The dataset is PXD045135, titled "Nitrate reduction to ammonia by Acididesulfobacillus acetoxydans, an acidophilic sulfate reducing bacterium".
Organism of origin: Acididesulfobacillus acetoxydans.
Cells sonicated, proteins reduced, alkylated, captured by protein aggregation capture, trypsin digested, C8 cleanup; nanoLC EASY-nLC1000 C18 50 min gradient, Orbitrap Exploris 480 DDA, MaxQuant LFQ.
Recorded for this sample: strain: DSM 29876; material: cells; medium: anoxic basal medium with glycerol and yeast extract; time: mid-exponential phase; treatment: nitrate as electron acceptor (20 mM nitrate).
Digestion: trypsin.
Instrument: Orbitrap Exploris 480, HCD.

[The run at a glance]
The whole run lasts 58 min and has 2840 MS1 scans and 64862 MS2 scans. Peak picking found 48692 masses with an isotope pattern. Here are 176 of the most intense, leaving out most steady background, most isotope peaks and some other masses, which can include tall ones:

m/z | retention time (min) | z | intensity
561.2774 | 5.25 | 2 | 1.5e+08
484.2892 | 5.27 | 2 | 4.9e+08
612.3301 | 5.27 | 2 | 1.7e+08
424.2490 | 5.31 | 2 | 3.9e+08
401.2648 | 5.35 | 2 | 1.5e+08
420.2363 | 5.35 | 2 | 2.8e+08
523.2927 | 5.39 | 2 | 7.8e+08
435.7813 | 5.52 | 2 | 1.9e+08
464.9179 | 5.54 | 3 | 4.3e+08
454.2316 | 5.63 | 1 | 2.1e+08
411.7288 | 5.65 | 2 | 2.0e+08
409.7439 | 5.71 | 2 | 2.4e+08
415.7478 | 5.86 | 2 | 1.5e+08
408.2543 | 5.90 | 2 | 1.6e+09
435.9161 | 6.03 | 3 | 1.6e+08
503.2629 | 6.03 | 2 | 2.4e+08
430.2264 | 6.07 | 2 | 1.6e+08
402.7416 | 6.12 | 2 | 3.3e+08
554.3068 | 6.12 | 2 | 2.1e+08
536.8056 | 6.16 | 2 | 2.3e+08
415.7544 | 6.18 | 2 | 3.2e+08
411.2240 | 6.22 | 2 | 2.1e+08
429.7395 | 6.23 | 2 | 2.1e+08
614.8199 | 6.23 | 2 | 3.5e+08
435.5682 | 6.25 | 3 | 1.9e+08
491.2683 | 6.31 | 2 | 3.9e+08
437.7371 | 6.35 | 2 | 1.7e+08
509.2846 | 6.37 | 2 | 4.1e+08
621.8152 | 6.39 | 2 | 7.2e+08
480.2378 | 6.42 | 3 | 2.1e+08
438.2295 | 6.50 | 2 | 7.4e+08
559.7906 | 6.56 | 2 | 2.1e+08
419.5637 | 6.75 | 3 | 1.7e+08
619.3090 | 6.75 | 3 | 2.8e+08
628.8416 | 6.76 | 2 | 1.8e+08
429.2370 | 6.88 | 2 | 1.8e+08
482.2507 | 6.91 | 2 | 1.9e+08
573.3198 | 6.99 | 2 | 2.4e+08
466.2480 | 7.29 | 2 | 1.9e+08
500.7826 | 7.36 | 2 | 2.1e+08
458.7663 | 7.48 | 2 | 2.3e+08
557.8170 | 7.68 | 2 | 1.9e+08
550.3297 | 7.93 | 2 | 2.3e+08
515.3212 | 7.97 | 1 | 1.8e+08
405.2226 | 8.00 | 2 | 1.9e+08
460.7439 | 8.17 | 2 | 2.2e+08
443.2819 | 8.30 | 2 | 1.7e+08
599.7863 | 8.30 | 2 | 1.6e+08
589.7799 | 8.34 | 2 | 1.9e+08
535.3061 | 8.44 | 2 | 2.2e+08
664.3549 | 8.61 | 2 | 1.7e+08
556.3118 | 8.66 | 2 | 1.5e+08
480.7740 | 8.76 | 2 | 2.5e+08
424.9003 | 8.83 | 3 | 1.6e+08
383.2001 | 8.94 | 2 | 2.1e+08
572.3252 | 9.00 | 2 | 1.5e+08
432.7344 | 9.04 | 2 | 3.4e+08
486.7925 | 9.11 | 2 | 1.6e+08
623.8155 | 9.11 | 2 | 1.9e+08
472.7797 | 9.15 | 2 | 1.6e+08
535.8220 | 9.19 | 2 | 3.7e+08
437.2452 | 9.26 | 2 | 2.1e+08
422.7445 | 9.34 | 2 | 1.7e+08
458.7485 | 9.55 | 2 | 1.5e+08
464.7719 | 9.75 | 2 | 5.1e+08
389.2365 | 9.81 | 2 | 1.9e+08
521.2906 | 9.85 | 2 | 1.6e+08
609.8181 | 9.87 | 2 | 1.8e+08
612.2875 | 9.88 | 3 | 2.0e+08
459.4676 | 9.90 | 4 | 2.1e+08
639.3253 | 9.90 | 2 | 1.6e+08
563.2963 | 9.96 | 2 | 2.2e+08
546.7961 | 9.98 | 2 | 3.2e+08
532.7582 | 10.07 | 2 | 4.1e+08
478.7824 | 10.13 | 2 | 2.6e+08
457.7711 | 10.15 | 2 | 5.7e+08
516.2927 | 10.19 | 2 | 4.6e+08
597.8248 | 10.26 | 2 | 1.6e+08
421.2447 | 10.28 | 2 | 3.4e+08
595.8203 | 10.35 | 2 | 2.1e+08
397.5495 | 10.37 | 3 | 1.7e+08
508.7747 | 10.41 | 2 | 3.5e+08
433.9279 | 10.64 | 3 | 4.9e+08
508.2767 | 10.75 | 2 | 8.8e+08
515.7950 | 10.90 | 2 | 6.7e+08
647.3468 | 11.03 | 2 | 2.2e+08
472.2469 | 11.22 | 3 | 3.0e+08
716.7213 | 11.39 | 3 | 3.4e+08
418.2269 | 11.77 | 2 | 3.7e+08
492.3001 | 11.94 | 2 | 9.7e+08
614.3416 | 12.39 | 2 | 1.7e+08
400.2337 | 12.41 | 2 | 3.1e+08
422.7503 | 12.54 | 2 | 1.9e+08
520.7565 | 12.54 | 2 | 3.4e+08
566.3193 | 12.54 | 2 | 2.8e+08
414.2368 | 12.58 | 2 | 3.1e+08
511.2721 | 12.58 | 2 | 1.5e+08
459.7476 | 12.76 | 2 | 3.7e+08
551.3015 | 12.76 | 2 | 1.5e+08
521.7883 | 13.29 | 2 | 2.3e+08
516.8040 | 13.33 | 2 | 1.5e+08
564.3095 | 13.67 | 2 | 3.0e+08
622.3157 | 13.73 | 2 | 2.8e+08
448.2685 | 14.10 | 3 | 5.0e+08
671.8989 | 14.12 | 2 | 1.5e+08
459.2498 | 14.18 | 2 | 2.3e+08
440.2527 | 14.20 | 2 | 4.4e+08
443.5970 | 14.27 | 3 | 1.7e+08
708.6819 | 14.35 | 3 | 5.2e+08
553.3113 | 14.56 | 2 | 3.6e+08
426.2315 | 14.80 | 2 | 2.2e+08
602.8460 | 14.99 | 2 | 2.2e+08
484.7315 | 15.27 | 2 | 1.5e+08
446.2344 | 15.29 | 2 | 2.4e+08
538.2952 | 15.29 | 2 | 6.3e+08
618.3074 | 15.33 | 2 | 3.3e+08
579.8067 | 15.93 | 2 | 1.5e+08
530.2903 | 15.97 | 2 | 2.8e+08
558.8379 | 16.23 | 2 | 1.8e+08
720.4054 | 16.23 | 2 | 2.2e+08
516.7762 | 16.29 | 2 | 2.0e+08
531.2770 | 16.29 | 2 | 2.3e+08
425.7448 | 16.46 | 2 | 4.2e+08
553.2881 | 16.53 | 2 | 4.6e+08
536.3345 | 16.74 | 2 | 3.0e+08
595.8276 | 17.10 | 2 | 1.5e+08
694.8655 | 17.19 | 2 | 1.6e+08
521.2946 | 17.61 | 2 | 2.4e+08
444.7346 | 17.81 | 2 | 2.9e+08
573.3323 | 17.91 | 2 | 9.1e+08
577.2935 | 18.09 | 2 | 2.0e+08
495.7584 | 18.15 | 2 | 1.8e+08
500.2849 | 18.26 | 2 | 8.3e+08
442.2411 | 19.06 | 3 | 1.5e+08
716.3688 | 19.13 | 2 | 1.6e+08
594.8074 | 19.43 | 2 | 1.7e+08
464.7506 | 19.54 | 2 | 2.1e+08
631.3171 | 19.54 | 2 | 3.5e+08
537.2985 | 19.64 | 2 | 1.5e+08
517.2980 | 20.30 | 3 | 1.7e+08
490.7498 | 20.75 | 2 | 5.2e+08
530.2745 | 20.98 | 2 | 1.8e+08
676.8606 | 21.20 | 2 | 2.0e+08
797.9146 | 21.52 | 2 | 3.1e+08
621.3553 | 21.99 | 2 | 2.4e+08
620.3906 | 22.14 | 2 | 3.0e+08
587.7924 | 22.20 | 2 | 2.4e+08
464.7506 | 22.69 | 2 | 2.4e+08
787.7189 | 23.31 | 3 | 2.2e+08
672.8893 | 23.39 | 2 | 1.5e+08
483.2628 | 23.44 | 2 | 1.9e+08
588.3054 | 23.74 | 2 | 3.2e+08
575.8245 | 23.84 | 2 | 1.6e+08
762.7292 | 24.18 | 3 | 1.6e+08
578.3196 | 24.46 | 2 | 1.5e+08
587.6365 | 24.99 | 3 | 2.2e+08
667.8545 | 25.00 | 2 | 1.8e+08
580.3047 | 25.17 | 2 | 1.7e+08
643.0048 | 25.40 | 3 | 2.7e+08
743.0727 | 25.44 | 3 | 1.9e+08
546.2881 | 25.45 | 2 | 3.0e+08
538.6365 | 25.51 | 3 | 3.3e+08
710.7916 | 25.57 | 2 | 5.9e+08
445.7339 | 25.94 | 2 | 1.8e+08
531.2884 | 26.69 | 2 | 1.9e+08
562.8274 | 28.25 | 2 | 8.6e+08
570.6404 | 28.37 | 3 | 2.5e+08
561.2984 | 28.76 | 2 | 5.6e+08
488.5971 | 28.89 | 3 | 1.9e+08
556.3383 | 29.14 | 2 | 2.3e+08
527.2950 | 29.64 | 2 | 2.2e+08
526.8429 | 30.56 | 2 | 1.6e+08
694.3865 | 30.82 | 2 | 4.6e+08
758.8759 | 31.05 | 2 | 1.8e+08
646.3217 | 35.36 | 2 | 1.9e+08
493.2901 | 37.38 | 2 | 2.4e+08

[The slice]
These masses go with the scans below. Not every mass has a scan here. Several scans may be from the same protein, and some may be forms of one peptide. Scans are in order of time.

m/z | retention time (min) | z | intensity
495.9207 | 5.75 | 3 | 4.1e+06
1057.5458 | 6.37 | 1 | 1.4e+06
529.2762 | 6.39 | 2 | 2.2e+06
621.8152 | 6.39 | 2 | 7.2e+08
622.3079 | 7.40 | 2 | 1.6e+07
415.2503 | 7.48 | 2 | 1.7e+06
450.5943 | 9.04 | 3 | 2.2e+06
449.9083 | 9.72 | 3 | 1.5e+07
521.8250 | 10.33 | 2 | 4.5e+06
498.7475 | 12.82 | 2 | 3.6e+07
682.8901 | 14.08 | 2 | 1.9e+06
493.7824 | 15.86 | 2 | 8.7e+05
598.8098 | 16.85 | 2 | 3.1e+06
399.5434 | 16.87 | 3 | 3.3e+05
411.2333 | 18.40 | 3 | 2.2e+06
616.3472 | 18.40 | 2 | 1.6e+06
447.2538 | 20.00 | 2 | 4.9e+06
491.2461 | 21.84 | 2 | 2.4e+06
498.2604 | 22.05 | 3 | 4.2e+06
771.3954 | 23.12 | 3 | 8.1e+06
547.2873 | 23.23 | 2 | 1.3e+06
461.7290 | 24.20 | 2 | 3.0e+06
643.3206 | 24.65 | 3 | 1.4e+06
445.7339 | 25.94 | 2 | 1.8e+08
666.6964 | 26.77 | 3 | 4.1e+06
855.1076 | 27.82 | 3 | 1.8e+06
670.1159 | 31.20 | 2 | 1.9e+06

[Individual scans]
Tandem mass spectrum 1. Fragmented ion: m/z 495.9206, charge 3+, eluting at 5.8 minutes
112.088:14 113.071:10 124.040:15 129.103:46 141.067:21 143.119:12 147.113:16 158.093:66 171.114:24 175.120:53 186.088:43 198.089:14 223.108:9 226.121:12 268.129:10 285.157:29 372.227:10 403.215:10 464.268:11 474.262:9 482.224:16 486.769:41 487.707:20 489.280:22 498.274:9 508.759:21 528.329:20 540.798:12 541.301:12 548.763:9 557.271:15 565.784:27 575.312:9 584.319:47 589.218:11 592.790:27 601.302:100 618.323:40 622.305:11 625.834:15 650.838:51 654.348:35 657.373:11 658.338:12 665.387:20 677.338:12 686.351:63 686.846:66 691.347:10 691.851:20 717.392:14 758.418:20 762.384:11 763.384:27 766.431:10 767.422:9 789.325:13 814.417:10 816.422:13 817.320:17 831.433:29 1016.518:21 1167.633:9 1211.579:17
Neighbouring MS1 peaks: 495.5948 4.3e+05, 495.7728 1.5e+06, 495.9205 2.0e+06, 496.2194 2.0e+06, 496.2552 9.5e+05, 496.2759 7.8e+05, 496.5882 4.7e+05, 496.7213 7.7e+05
Putative peptide: NAVANGQNVEARDK
Probability correct: 0.99
Other contenders: none
Annotated peaks:
112.09  immonium R-NH3
129.10  y1-H2O
143.12  internal-AV-CO
147.11  y1
158.09  a2
171.11  internal-AV
186.09  b2
268.13  b3-NH3
285.16  b3
489.28  y4
508.76  y9++
557.27  y10-NH3++
565.78  y10++
592.79  y11-NH3++
601.30  y11++
618.32  y5
650.84  y12++
686.35  y13++
717.39  y6
831.43  y7
1016.52  y9

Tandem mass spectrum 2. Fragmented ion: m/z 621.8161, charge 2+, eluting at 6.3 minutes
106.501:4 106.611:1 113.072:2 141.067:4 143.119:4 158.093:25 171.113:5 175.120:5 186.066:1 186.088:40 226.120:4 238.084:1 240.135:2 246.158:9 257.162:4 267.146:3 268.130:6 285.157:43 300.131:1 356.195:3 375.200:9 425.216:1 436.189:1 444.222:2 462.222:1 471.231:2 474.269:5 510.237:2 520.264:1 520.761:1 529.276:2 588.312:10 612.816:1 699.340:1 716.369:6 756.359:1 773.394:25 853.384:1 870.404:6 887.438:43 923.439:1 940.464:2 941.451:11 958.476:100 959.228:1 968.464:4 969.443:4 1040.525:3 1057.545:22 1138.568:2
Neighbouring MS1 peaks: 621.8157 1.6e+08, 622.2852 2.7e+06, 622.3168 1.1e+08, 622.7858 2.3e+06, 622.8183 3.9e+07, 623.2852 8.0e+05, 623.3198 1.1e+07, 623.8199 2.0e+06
Compared with scan 1, the neutral mass is about 243.12 Da lighter. Recurring here: scan 1's b2 and b3. Shifted by that mass: scan 1's y4 to 246.16 (y2 here), y5 to 375.20 (y3 here), y6 to 474.27 (y4 here), y7 to 588.31 (y5 here), y9 to 773.39 (y7 here).
Putative peptide: NAVANGQNVEAR
Probability correct: 0.99
Other contenders: none
Annotated peaks:
143.12  internal-AV-CO
158.09  a2
171.11  internal-AV
175.12  y1
186.09  b2
246.16  y2
257.16  a3
267.15  b3-H2O
268.13  b3-NH3
285.16  b3
300.13  internal-NGQ
356.20  b4
375.20  y3
444.22  y8++
471.23  y9-NH3++
474.27  y4
510.24  b6-NH3
520.76  y10-NH3++
529.28  y10++
588.31  y5
612.82  precursor-H2O++
699.34  y6-NH3
716.37  y6
773.39  y7
870.40  y8-NH3
887.44  y8
940.46  y9-H2O
941.45  y9-NH3
958.48  y9
1040.53  y10-NH3
1057.55  y10

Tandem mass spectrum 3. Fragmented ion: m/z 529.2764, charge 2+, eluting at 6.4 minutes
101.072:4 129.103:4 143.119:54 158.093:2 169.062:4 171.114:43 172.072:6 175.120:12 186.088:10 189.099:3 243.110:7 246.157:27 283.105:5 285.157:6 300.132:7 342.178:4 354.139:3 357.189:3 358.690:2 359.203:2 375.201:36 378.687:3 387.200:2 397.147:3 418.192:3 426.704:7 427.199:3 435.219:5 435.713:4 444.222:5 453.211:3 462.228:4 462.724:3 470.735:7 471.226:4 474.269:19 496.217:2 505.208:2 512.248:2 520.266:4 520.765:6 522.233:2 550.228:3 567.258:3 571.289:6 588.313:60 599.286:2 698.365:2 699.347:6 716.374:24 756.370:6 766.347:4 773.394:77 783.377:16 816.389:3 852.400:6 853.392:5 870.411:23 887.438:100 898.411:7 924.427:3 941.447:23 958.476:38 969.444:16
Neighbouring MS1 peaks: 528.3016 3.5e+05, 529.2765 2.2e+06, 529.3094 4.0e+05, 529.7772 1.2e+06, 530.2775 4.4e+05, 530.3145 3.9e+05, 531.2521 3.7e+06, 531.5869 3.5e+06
Relative to scan 2, the neutral mass is about 185.08 Da lighter. The two peak together, so the shorter may have broken off the longer in the ion source. The peaks in common include scan 2's y3, y4, y5, y6, y7, y8, y8++ and y9. Moved by the same mass: scan 2's b4 to 171.11 (b2 here).
Putative peptide: VANGQNVEAR
Probability correct: 0.99
Other contenders: none
Annotated peaks:
101.07  immonium Q
143.12  a2
158.09  y1-NH3
171.11  b2
172.07  internal-NG
175.12  y1
186.09  internal-AN
243.11  internal-QN
246.16  y2
285.16  b3
300.13  internal-NGQ
342.18  b4
357.19  y3-H2O
358.69  y6++
375.20  y3
378.69  y7-NH3++
387.20  y7++
435.22  y8-H2O++
435.71  y8-NH3++
444.22  y8++
453.21  b5-NH3
470.74  y9-H2O++
471.23  y9-NH3++
474.27  y4
520.27  precursor-H2O++
520.77  precursor-NH3++
567.26  b6-NH3
571.29  y5-NH3
588.31  y5
698.37  y6-H2O
699.35  y6-NH3
716.37  y6
756.37  y7-NH3
773.39  y7
870.41  y8-NH3
887.44  y8
941.45  y9-NH3
958.48  y9

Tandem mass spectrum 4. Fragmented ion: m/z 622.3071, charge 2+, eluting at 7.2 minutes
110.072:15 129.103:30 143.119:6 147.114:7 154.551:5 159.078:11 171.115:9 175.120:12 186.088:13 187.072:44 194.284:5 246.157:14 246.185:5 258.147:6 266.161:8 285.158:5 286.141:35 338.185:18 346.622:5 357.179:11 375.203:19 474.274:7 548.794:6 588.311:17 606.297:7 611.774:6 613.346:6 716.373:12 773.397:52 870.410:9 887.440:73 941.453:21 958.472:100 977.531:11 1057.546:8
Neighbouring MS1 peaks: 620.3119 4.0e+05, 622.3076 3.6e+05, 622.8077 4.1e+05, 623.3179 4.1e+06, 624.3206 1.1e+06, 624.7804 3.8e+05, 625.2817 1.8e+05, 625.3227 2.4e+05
Compared with scan 2, this peptide measures about 0.98 Da heavier. The peaks in common include that scan's y3, y4, y5, y6, y7, y8, y9 and y10. Moved by the same mass: that scan's b2 to 187.07, b3 to 286.14, b4 to 357.18.
Putative peptide: N(+0.98)AVANGQNVEAR
Probability correct: 0.98
Other contenders: none
Annotated peaks:
143.12  internal-AV-CO
159.08  a2
171.12  internal-AV
175.12  y1
186.09  internal-AN
187.07  b2
246.16  y2
258.15  a3
285.16  internal-VAN
286.14  b3
357.18  b4
375.20  y3
474.27  y4
588.31  y5
716.37  y6
773.40  y7
870.41  y8-NH3
887.44  y8
941.45  y9-NH3
958.47  y9
1057.55  y10

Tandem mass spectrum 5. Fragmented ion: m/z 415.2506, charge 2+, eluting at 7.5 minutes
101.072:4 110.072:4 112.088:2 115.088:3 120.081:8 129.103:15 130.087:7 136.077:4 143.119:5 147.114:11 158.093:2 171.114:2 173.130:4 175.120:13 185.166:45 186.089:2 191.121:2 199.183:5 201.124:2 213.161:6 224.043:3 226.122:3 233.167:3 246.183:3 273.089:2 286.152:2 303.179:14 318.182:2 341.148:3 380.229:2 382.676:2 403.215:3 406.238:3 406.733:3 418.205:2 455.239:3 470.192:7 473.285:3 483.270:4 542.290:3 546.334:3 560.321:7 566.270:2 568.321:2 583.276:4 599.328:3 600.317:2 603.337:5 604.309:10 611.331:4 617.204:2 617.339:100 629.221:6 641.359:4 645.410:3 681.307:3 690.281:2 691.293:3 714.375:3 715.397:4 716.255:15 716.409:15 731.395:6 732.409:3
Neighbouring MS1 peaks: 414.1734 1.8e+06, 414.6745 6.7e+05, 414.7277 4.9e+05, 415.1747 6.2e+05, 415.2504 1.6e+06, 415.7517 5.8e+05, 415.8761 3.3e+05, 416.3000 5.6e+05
Putative peptide: LVGSAQVR
Probability correct: 0.90
Other contenders: LVGSAVQR 0.05
Annotated peaks (best match):
101.07  immonium Q
112.09  immonium R-NH3
158.09  y1-NH3
175.12  y1
185.17  a2
213.16  b2
406.73  precursor-NH3++
473.29  y4
560.32  y5
599.33  y6-H2O
600.32  y6-NH3
617.34  y6
716.41  y7

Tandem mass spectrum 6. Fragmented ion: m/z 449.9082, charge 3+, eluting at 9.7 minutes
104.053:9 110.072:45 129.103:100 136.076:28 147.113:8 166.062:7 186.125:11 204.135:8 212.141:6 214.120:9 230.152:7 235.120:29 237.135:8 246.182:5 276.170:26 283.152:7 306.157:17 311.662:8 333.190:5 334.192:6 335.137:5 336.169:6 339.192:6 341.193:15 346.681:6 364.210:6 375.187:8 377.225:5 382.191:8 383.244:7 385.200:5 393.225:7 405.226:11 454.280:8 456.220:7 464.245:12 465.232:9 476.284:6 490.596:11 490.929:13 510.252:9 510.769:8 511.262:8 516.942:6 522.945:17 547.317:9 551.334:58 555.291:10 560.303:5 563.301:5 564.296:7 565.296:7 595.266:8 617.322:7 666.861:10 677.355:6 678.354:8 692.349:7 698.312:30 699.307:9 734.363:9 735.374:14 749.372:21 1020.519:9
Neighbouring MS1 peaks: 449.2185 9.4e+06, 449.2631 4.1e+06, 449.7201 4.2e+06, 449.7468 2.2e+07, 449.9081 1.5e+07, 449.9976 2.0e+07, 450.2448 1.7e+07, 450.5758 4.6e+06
Putative peptide: MIHQMGVPAHVK
Probability correct: 0.99
Other contenders: none
Annotated peaks:
104.05  immonium M
110.07  immonium H
129.10  y1-H2O
147.11  y1
246.18  y2
276.17  y5++
306.16  internal-PAH
382.19  b3
383.24  y3
405.23  internal-VPAH
454.28  y4
510.25  b4
551.33  y5
698.31  b6
Probably co-isolated: TKPHVNVGTIGHVDHGK/4 at m/z 449.75, with y2 204.14, b2 230.15, y3 341.19, y4 456.22, y5 555.29, y6 692.35, y7 749.37

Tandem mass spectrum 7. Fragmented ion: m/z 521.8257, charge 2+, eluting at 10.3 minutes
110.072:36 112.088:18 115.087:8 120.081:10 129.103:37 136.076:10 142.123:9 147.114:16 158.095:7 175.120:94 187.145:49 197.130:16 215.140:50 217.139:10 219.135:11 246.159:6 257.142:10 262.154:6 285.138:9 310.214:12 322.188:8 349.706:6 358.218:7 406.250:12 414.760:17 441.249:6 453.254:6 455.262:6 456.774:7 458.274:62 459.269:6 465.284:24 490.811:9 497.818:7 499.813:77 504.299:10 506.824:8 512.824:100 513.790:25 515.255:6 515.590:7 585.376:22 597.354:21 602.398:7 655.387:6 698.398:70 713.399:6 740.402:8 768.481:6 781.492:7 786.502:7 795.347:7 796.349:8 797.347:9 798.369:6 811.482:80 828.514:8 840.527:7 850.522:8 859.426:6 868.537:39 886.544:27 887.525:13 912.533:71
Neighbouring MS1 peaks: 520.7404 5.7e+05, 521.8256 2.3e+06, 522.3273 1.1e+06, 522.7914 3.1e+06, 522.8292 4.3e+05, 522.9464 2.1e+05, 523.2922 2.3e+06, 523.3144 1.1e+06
Putative peptide: ITLTRPVSR
Probability correct: 0.99
Other contenders: none
Annotated peaks:
112.09  immonium R-NH3
158.10  y1-NH3
175.12  y1
187.15  a2
197.13  b2-H2O
215.14  b2
262.15  y2
310.21  b3-H2O
349.71  y6-NH3++
358.22  y6++
406.25  y7-NH3++
414.76  y7++
441.25  y4-NH3
456.77  y8-NH3++
458.27  y4
465.28  y8++
512.82  precursor-H2O++
585.38  b5
597.35  y5-NH3
698.40  y6-NH3
781.49  b7
811.48  y7-NH3
828.51  y7
850.52  b8-H2O
868.54  b8
912.53  y8-NH3

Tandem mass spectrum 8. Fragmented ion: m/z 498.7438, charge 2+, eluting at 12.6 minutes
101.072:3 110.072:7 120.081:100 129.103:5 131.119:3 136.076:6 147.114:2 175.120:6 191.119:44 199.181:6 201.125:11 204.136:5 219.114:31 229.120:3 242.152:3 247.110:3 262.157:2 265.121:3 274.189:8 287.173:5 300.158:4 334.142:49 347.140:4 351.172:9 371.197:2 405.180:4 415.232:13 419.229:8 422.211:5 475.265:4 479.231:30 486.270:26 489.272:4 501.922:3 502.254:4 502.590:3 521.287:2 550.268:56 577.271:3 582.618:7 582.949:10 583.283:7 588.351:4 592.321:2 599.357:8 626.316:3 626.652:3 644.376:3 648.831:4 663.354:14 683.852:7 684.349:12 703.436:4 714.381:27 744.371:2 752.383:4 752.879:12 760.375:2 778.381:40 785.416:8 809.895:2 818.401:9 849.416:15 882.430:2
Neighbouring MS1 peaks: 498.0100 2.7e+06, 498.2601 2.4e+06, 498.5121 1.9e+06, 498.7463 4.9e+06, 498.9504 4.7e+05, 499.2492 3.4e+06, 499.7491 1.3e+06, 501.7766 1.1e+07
Putative peptide: FADIAGAM(+15.99)GK
Probability correct: 0.90
Other contenders: none
Annotated peaks:
120.08  immonium F
129.10  y1-H2O
147.11  y1
191.12  a2
201.13  internal-DI-CO
204.14  y2
219.11  b2
229.12  internal-DI
242.15  internal-IAG
287.17  y3-CH4SO
300.16  internal-ADI
334.14  b3
347.14  internal-AGAM(+15.99)
351.17  y3
371.20  internal-ADIA
405.18  y4-NH3
415.23  y5-CH4SO
422.21  y4
479.23  y5
486.27  y6-CH4SO
550.27  y6
599.36  y7-CH4SO
663.35  y7
714.38  y8-CH4SO
760.38  y8-H2O
778.38  y8
785.42  y9-CH4SO
849.42  y9

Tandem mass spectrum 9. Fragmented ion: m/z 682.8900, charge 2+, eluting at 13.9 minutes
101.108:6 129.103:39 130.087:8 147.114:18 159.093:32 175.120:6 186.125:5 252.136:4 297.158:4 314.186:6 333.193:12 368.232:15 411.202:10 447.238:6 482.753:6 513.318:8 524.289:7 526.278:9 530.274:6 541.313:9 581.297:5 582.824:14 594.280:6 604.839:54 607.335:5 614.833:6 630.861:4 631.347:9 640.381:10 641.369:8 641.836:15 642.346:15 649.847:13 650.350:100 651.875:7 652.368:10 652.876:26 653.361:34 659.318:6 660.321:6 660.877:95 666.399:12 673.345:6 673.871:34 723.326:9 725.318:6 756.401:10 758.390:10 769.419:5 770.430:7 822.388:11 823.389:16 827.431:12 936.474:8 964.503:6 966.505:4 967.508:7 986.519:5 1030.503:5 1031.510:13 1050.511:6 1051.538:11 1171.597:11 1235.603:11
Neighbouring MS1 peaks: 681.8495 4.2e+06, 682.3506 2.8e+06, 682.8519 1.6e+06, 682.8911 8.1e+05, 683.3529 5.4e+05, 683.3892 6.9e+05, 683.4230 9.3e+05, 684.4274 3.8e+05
Putative peptide: no reliable match
A peptide near this m/z would explain some peaks: KGQNIVEM(+15.99)NWK/2 at m/z 681.85, with y1 147.11, b2 186.13, y2 333.19, y3 447.24, b5 541.31, b6 640.38, b7 769.42, b9 1030.50

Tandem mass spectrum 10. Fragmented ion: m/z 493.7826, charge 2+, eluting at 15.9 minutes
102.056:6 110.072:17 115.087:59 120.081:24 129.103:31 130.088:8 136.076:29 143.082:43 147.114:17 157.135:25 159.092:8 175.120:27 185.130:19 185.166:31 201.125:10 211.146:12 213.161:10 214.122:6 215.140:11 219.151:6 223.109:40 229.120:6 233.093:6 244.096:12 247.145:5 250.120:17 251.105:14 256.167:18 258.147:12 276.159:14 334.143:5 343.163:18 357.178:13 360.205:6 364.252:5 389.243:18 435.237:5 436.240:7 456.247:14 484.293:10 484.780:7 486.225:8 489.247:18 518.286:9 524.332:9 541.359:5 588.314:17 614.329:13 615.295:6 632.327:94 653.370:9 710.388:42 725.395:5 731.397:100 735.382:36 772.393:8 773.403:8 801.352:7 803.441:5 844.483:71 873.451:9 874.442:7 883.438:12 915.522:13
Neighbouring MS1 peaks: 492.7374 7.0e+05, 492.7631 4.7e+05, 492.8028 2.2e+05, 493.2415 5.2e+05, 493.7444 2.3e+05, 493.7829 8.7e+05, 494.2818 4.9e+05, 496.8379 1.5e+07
Putative peptide: AALVNEIEK
Probability correct: 0.99
Other contenders: none
Annotated peaks:
102.06  immonium E
115.09  a2
129.10  y1-H2O
130.09  y1-NH3
143.08  b2
147.11  y1
157.14  internal-AL-CO
185.13  internal-AL
185.17  internal-LV-CO
213.16  internal-LV
214.12  internal-VN
244.10  internal-NE
256.17  b3
258.15  y2-H2O
276.16  y2
343.16  internal-VNE
357.18  internal-NEI
389.24  y3
456.25  internal-LVNE
484.78  precursor-H2O++
486.23  internal-NEIE
518.29  y4
632.33  y5
731.40  y6
844.48  y7
915.52  y8

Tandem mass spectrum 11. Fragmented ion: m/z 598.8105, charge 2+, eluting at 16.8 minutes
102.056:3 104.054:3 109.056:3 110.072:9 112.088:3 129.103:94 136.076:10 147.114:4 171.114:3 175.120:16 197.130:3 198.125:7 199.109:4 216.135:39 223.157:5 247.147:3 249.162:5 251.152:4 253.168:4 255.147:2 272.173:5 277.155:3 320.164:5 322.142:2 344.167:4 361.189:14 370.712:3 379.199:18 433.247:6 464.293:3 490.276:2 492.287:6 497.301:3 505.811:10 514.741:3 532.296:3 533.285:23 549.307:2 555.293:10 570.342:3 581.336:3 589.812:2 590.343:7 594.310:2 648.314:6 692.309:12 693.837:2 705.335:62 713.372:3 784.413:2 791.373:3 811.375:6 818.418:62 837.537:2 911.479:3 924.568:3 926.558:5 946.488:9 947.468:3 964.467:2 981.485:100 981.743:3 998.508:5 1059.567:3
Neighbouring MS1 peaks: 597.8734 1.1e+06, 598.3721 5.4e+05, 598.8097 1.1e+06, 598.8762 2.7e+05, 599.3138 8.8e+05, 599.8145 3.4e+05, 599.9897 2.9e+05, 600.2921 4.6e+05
Putative peptide: SKYLGDAWTR
Probability correct: 0.99
Other contenders: none
Annotated peaks:
112.09  immonium R-NH3
136.08  immonium Y
171.11  internal-LG
175.12  y1
198.13  b2-H2O
199.11  b2-NH3
216.14  b2
249.16  internal-YL-CO
277.16  internal-YL
344.17  y6-H2O++
361.19  b3-H2O
379.20  b3
492.29  b4
533.29  y4
549.31  b5
555.29  y9++
648.31  y5
705.34  y6
818.42  y7
981.49  y8

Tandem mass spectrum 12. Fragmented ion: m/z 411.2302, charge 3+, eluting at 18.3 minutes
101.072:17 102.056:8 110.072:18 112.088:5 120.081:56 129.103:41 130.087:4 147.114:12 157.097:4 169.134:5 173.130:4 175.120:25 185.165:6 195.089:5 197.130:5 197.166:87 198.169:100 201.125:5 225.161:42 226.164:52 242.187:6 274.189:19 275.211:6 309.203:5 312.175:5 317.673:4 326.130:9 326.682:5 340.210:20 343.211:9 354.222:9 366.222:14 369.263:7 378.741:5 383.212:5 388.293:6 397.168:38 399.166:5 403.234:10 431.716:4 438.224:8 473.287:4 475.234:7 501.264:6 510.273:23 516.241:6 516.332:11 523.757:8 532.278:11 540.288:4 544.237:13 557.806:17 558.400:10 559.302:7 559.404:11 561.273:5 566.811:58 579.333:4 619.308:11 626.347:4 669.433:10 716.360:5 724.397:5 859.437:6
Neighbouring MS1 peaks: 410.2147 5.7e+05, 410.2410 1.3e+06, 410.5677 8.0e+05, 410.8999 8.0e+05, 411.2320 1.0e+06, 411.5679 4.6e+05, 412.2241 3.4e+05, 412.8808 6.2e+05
Putative peptide: VLRFPSEEVR
Probability correct: 0.90
Other contenders: none
Annotated peaks:
102.06  immonium E
112.09  immonium R-NH3
120.08  immonium F
175.12  y1
185.17  a2
274.19  y2
369.26  b3
403.23  y3
501.26  y8-H2O++
510.27  y8++
516.33  b4
532.28  y4
557.81  y9-H2O++
566.81  y9++
619.31  y5
716.36  y6

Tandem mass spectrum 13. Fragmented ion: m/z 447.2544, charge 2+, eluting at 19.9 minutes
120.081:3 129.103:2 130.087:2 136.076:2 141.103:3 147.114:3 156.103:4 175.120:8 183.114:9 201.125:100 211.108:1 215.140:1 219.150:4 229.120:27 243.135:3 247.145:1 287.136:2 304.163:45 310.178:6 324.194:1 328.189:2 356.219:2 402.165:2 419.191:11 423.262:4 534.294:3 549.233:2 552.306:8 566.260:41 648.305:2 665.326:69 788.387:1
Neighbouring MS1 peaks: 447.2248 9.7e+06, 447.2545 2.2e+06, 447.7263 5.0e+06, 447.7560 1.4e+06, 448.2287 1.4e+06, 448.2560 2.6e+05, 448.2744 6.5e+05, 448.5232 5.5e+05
Putative peptide: EVIELYK
Probability correct: 0.99
Other contenders: none
Annotated peaks:
129.10  y1-H2O
130.09  y1-NH3
136.08  immonium Y
147.11  y1
201.13  a2
211.11  b2-H2O
215.14  internal-IE-CO
229.12  b2
243.14  internal-IE
310.18  y2
324.19  b3-H2O
356.22  internal-IEL
423.26  y3
534.29  y4-H2O
552.31  y4
Probably co-isolated: DIVFDER/2 at m/z 447.22, with y1 175.12, y2 304.16, b3 328.19, y3 419.19, y4 566.26, y5 665.33

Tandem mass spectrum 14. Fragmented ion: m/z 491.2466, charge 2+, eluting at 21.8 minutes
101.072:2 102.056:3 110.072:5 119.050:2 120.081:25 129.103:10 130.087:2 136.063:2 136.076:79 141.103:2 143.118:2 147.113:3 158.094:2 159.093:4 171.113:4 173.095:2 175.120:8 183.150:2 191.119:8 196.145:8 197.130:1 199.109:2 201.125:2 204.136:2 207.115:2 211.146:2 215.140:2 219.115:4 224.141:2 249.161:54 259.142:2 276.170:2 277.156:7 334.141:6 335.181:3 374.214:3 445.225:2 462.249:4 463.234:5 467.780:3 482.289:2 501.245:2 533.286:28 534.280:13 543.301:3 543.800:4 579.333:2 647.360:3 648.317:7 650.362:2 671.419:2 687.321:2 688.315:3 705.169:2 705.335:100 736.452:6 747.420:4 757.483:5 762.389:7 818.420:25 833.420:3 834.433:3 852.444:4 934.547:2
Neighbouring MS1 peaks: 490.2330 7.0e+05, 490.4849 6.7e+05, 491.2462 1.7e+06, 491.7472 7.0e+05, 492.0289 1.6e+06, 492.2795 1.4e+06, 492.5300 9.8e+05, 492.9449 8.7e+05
Against scan 11, this peptide measures about 215.13 Da lighter. Shared peaks include that scan's y1, y4, y5, y6 and y7. Shifted by that mass: scan 11's b4 to 277.16 (b2 here).
Putative peptide: YLGDAWTR
Probability correct: 0.99
Other contenders: none
Annotated peaks:
136.08  immonium Y
143.12  internal-LG-CO
158.09  y1-NH3
159.09  immonium W
171.11  internal-LG
175.12  y1
249.16  a2
259.14  b2-H2O
276.17  y2
277.16  b2
445.23  y3-NH3
462.25  y3
533.29  y4
648.32  y5
687.32  y6-H2O
688.32  b6-H2O
705.34  y6
818.42  y7
Probably co-isolated: FADIAGAMGK/2 at m/z 490.75, with y1 147.11, y2 204.14, b2 219.12, b3 334.14, y5 463.23, y7 647.36, y8 762.39, y9 833.42

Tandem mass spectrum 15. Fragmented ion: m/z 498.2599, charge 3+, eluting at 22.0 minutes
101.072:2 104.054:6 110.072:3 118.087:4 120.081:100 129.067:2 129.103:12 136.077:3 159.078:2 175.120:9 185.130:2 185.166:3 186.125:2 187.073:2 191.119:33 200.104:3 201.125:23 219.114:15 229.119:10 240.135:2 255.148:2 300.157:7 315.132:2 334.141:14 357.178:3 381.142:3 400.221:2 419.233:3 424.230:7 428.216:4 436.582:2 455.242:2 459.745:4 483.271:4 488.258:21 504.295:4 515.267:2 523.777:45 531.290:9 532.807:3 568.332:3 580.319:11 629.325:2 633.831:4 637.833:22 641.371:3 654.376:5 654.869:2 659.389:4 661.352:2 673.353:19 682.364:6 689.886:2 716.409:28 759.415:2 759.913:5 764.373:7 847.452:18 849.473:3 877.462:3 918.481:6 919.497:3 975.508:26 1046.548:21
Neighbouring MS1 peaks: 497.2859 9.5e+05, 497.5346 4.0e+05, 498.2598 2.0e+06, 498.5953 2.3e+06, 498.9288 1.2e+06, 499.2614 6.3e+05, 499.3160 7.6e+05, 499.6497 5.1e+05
Compared with scan 8, this peptide measures about 496.28 Da heavier. Shared peaks include that scan's b2 and b3. Shifted by that mass: scan 8's y3 to 847.45 (y7 here), y4 to 918.48 (y8 here), y5 to 975.51 (y9 here), y6 to 1046.55 (y10 here).
Putative peptide: FADIAGAMGKNIER
Probability correct: 0.99
Other contenders: none
Annotated peaks:
101.07  internal-AG-CO
104.05  immonium M
120.08  immonium F
129.07  internal-AG
159.08  internal-AD-CO
175.12  y1
185.13  internal-IA
186.13  internal-GK
187.07  internal-AD
191.12  a2
200.10  internal-AGA
201.13  internal-DI-CO
219.11  b2
229.12  internal-DI
300.16  internal-ADI
334.14  b3
357.18  internal-NIE
400.22  y3-NH3
424.23  y7++
459.75  y8++
488.26  y9++
515.27  y10-NH3++
523.78  y10++
531.29  y4
580.32  y11++
629.33  y12-NH3++
637.83  y12++
641.37  y5-H2O
659.39  y5
673.35  y13++
716.41  y6
847.45  y7
918.48  y8
975.51  y9
1046.55  y10

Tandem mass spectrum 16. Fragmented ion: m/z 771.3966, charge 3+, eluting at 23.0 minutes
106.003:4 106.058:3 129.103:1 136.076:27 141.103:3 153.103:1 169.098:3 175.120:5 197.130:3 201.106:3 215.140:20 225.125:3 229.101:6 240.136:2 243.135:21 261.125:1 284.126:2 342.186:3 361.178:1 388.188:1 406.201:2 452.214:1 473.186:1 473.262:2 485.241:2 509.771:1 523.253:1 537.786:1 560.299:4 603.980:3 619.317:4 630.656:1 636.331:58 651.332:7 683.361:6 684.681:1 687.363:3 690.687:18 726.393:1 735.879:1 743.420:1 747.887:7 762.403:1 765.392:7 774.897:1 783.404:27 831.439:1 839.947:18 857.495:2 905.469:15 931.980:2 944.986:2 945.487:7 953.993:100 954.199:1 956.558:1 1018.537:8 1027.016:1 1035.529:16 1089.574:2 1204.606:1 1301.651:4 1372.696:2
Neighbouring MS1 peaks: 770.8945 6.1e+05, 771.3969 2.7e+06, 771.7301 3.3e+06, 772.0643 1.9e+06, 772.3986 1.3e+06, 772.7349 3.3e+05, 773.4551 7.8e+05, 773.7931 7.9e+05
Putative peptide: ELYPMIAEKYETTPSRVER
Probability correct: 0.99
Other contenders: none
Annotated peaks:
136.08  immonium Y
175.12  y1
201.11  internal-PM-CO
215.14  a2
225.13  b2-H2O
229.10  internal-PM
243.14  b2
261.13  internal-YP
342.19  internal-PMI
388.19  b3-H2O
406.20  b3
473.26  y8++
485.24  b4-H2O
537.79  y9++
619.32  y10++
636.33  y16+++
683.36  y11++
690.69  y17+++
726.39  y6-NH3
743.42  y6
747.89  y12++
765.39  precursor-H2O+++
774.90  y13-NH3++
783.40  y13++
831.44  y14-NH3++
839.95  y14++
905.47  y15++
944.99  y16-H2O++
945.49  y16-NH3++
953.99  y16++
1027.02  y17-NH3++
1035.53  y17++
Probably co-isolated: APAPDAPSFVEVGQR/2 at m/z 770.90, with b2 169.10, b3 240.14, b5 452.21, b6 523.25, y9 1018.54, y10 1089.57, y11 1204.61, y12 1301.65, y13 1372.70

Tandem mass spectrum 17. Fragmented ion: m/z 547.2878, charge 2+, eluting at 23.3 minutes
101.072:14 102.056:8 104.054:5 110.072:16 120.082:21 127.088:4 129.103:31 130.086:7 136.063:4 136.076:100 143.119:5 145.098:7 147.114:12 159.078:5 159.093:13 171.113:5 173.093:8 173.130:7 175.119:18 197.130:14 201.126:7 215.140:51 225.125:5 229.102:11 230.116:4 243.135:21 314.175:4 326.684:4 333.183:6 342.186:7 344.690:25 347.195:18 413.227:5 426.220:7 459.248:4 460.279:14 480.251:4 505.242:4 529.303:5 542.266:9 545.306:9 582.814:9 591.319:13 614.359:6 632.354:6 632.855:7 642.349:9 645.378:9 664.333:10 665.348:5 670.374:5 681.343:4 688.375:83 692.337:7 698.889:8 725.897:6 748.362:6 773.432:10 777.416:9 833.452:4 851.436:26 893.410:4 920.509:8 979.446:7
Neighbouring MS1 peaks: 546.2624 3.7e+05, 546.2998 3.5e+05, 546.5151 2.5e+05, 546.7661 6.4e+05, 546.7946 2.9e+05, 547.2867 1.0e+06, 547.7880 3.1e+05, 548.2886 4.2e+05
Compared with scan 16, this peptide measures about 1218.61 Da lighter. Shared peaks include scan 16's b2. Shifted by that mass, divided by the ion's charge: that scan's y16++ to 344.69 (y6++ here), y17++ to 426.22 (y7++ here).
Putative peptide: ELYPMIAEK
Probability correct: 0.99
Other contenders: none
Annotated peaks:
102.06  a1
104.05  immonium M
129.10  y1-H2O
130.09  y1-NH3
136.08  immonium Y
147.11  y1
215.14  a2
225.13  b2-H2O
229.10  internal-PM
243.14  b2
314.18  internal-IAE
342.19  internal-PMI
344.69  y6++
347.20  y3
413.23  internal-PMIA
426.22  y7++
460.28  y4
542.27  internal-PMIAE
591.32  y5
688.38  y6
851.44  y7

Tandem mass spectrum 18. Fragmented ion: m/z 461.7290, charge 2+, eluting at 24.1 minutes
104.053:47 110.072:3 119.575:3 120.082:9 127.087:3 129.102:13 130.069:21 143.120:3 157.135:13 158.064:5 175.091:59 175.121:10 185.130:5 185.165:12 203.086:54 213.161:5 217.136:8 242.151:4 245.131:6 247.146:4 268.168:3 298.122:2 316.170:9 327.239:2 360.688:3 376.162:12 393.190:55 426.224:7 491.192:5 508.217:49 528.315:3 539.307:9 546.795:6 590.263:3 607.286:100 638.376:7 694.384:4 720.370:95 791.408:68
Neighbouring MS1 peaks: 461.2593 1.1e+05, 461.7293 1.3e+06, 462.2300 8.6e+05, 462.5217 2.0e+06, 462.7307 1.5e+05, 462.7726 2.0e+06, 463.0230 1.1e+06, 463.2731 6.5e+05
Putative peptide: MAIVDW(+31.99)R
Probability correct: 0.90
Other contenders: none
Annotated peaks:
104.05  immonium M
157.14  internal-AI-CO
175.09  a2
175.12  y1
185.13  internal-AI
185.17  internal-IV-CO
203.09  b2
213.16  internal-IV
316.17  b3
360.69  y5++
376.16  y2-NH3
393.19  y2
491.19  y3-NH3
508.22  y3
590.26  y4-NH3
607.29  y4
720.37  y5
791.41  y6

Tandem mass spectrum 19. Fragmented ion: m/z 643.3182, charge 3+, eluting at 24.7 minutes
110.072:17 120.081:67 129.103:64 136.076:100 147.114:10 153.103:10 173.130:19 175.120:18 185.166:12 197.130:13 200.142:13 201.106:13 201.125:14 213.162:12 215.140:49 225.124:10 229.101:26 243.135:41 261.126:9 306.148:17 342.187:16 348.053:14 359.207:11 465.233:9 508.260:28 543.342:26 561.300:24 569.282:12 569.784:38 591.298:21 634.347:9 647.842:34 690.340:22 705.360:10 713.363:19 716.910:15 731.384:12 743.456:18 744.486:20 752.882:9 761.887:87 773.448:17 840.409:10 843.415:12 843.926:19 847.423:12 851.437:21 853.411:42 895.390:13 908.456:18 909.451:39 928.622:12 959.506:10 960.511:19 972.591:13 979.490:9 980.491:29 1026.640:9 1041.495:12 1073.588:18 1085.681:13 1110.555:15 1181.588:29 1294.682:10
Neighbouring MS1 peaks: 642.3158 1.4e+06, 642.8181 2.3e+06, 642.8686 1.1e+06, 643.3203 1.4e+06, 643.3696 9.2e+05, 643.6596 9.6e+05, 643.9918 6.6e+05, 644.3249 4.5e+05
Against scan 16, this peptide measures about 384.24 Da lighter. The peaks in common include scan 16's b2 and y1. Moved by the same mass, divided by the ion's charge: scan 16's y13++ to 591.30 (y10++ here), y14++ to 647.84 (y11++ here), y15++ to 713.36 (y12++ here), y16++ to 761.89 (y13++ here), y16+++ to 508.26 (y13+++ here).
Putative peptide: ELYPMIAEKYETTPSR
Probability correct: 0.90
Other contenders: none
Annotated peaks:
136.08  immonium Y
175.12  y1
215.14  a2
225.12  b2-H2O
243.14  b2
342.19  internal-PMI
359.21  y3
508.26  y13+++
561.30  y5
591.30  y10++
647.84  y11++
690.34  y6
713.36  y12++
752.88  y13-H2O++
761.89  y13++
843.42  y14++
853.41  y7
1110.56  y9
1181.59  y10
1294.68  y11

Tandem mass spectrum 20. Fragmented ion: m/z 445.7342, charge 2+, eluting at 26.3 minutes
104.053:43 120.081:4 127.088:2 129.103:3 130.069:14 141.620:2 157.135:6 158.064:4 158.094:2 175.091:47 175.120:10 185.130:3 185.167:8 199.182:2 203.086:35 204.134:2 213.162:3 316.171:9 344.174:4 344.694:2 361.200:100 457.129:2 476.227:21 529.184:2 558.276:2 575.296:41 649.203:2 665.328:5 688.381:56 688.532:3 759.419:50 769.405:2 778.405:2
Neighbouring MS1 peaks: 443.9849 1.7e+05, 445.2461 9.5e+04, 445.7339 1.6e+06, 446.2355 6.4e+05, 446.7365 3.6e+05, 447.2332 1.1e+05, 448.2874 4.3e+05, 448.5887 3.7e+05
Relative to scan 18, the neutral mass is about 31.99 Da lighter. The peaks in common include that scan's b2, b3 and y1. Shifted by that mass, divided by the ion's charge: that scan's y2 to 361.20, y3 to 476.23, y4 to 575.30, y5 to 688.38, y5++ to 344.69.
Putative peptide: MAIVDWR
Probability correct: 0.99
Other contenders: none
Annotated peaks:
104.05  immonium M
157.14  internal-AI-CO
158.09  y1-NH3
175.09  a2
175.12  y1
185.13  internal-AI
185.17  internal-IV-CO
203.09  b2
213.16  internal-IV
316.17  b3
344.17  y2-NH3
344.69  y5++
361.20  y2
476.23  y3
575.30  y4
688.38  y5
759.42  y6

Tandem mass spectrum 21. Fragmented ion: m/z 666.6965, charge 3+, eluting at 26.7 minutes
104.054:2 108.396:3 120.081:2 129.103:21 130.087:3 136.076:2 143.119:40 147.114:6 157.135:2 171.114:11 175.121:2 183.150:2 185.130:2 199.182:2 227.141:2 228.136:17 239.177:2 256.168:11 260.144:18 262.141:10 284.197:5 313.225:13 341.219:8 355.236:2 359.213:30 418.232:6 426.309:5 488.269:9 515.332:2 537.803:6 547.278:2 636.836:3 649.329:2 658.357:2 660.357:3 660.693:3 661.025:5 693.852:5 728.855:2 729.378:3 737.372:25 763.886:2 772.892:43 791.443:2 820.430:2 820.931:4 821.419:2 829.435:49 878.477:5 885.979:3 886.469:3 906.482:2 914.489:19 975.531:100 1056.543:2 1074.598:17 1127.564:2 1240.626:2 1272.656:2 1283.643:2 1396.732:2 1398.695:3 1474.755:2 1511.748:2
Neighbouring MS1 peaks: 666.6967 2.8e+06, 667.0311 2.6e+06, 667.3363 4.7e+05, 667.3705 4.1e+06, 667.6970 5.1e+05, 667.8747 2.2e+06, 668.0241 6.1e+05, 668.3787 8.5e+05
Putative peptide: GIGILASNGGNIRDLEGVDK
Probability correct: 0.99
Other contenders: none
Annotated peaks:
129.10  y1-H2O
130.09  y1-NH3
143.12  a2
147.11  y1
157.14  internal-LA-CO
171.11  b2
185.13  internal-LA
228.14  b3
262.14  y2
284.20  internal-IGI
313.23  a4
341.22  b4
355.24  internal-GILA
418.23  y4
547.28  y5
636.84  y12++
660.36  y6
660.69  precursor-H2O+++
661.03  precursor-NH3+++
693.85  y13++
728.86  y14-NH3++
737.37  y14++
763.89  y15-H2O++
772.89  y15++
820.43  y16-H2O++
820.93  y16-H2O++ M+1
829.44  y16++
885.98  y17++
914.49  y18++
1272.66  y12
Probably co-isolated: MKVPSFELQVR/2 at m/z 667.37, with y1 175.12, b2 260.14, b3 359.21, y4 515.33, y6 791.44, y7 878.48, y8 975.53, y9 1074.60

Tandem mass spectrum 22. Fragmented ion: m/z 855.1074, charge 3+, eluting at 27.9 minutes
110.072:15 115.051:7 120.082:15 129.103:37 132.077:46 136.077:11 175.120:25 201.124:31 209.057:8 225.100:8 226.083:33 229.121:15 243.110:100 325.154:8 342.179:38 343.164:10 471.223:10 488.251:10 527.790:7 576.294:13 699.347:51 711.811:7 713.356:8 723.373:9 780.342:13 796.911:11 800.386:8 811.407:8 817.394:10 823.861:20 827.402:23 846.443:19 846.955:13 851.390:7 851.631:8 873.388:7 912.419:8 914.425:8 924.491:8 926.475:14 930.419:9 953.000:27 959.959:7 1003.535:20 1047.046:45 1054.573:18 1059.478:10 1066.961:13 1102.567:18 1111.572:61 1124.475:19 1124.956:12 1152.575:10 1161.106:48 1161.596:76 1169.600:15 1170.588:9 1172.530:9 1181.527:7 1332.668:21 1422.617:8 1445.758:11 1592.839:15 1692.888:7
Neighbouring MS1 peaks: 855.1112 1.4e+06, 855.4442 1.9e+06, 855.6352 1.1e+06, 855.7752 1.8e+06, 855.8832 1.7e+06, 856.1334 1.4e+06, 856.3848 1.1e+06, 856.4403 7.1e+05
Putative peptide: NQVESTGGVVFLYDKVQPNPTDR
Probability correct: 0.99
Other contenders: none
Annotated peaks:
115.05  internal-GG
120.08  immonium F
136.08  immonium Y
175.12  y1
225.10  b2-H2O
226.08  b2-NH3
243.11  b2
325.15  b3-NH3
342.18  b3
471.22  b4
488.25  y4
527.79  y9++
576.29  y10-H2O++
699.35  y6
723.37  y12++
796.91  y13++
827.40  y7
846.44  y14++
924.49  y16++
926.48  y8
953.00  y17++
1003.54  y18++
1047.05  y19++
1054.57  y9
1102.57  y20-H2O++
1111.57  y20++
1152.58  y10-NH3
1161.11  y21++
1169.60  y10
1332.67  y11
1445.76  y12
1592.84  y13
Probably co-isolated: DLNYDKYFLDGSENVSHSEEYNSHNTWR/4 at m/z 855.63, with b2 229.12, b3 343.16, y5 713.36, y6 800.39, b7 912.42, y7 914.43, y11 1422.62

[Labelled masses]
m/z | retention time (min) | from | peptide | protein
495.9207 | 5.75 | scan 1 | NAVANGQNVEARDK | 1,3-propanediol dehydrogenase (A0A8S0VVU0)
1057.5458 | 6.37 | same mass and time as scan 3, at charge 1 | VANGQNVEAR | 1,3-propanediol dehydrogenase (A0A8S0VVU0)
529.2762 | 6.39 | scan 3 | VANGQNVEAR | 1,3-propanediol dehydrogenase (A0A8S0VVU0)
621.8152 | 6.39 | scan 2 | NAVANGQNVEAR | 1,3-propanediol dehydrogenase (A0A8S0VVU0)
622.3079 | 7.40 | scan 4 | N(+0.98)AVANGQNVEAR | 1,3-propanediol dehydrogenase (A0A8S0VVU0)
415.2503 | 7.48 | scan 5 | LVGSAQVR | Biotinyl protein ligase (BPL) and lipoyl protein ligase (LPL), catalytic domain (A0A8S0W555)
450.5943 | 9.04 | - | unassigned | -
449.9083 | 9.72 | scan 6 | MIHQMGVPAHVK | Stage 0 sporulation protein A homolog (A0A8S0Y3I4)
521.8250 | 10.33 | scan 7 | ITLTRPVSR | ABC-2 family transporter protein (A0A8S0X3N6)
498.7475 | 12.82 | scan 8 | FADIAGAM(+15.99)GK | 1,3-propanediol dehydrogenase (A0A8S0VVU0)
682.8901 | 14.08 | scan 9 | unassigned | -
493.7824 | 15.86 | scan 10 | AALVNEIEK | ABC-2 family transporter protein (A0A8S0X3N6)
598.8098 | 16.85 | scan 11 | SKYLGDAWTR | Biotinyl protein ligase (BPL) and lipoyl protein ligase (LPL), catalytic domain (A0A8S0W555)
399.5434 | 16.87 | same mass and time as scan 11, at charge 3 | SKYLGDAWTR | Biotinyl protein ligase (BPL) and lipoyl protein ligase (LPL), catalytic domain (A0A8S0W555)
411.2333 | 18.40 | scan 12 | VLRFPSEEVR | Biotinyl protein ligase (BPL) and lipoyl protein ligase (LPL), catalytic domain (A0A8S0W555)
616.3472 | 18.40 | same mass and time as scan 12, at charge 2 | VLRFPSEEVR | Biotinyl protein ligase (BPL) and lipoyl protein ligase (LPL), catalytic domain (A0A8S0W555)
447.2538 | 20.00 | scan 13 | EVIELYK | 1,3-propanediol dehydrogenase (A0A8S0VVU0)
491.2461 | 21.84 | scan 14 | YLGDAWTR | Biotinyl protein ligase (BPL) and lipoyl protein ligase (LPL), catalytic domain (A0A8S0W555)
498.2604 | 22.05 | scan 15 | FADIAGAMGKNIER | 1,3-propanediol dehydrogenase (A0A8S0VVU0)
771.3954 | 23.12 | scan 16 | ELYPMIAEKYETTPSRVER | Stage 0 sporulation protein A homolog (A0A8S0Y3I4)
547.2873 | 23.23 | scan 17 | ELYPMIAEK | Stage 0 sporulation protein A homolog (A0A8S0Y3I4)
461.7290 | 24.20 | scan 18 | MAIVDW(+31.99)R | 1,3-propanediol dehydrogenase (A0A8S0VVU0)
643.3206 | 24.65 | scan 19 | ELYPMIAEKYETTPSR | Stage 0 sporulation protein A homolog (A0A8S0Y3I4)
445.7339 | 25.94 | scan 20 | MAIVDWR | 1,3-propanediol dehydrogenase (A0A8S0VVU0)
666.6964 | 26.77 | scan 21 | GIGILASNGGNIRDLEGVDK | 1,3-propanediol dehydrogenase (A0A8S0VVU0)
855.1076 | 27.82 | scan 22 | NQVESTGGVVFLYDKVQPNPTDR | 1,3-propanediol dehydrogenase (A0A8S0VVU0)
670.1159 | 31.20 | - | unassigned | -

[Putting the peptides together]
- Scans 1, 2, 3, 4, 8, 13, 15, 18, 20, 21 and 22: 9 peptides of 1,3-propanediol dehydrogenase (DEACI_0773, A0A8S0VVU0). These scans cover residues 57-79, 110-129, 165-171, 233-246, 304-317 and 378-384 of its 387 residues.
- Scans 5, 11, 12 and 14: 4 peptides of Biotinyl protein ligase (BPL) and lipoyl protein ligase (LPL), catalytic domain (DEACI_0158, A0A8S0W555). These scans cover residues 157-164, 187-196 and 257-266 of its 268 residues.
- Scans 6, 16, 17 and 19: 4 peptides of Stage 0 sporulation protein A homolog (DEACI_2527, A0A8S0Y3I4). These scans cover residues 167-178 and 203-221 of its 274 residues.
- Scans 7 and 10: 2 peptides of ABC-2 family transporter protein (DEACI_0902, A0A8S0X3N6). These scans cover residues 6-14 and 92-100 of its 250 residues.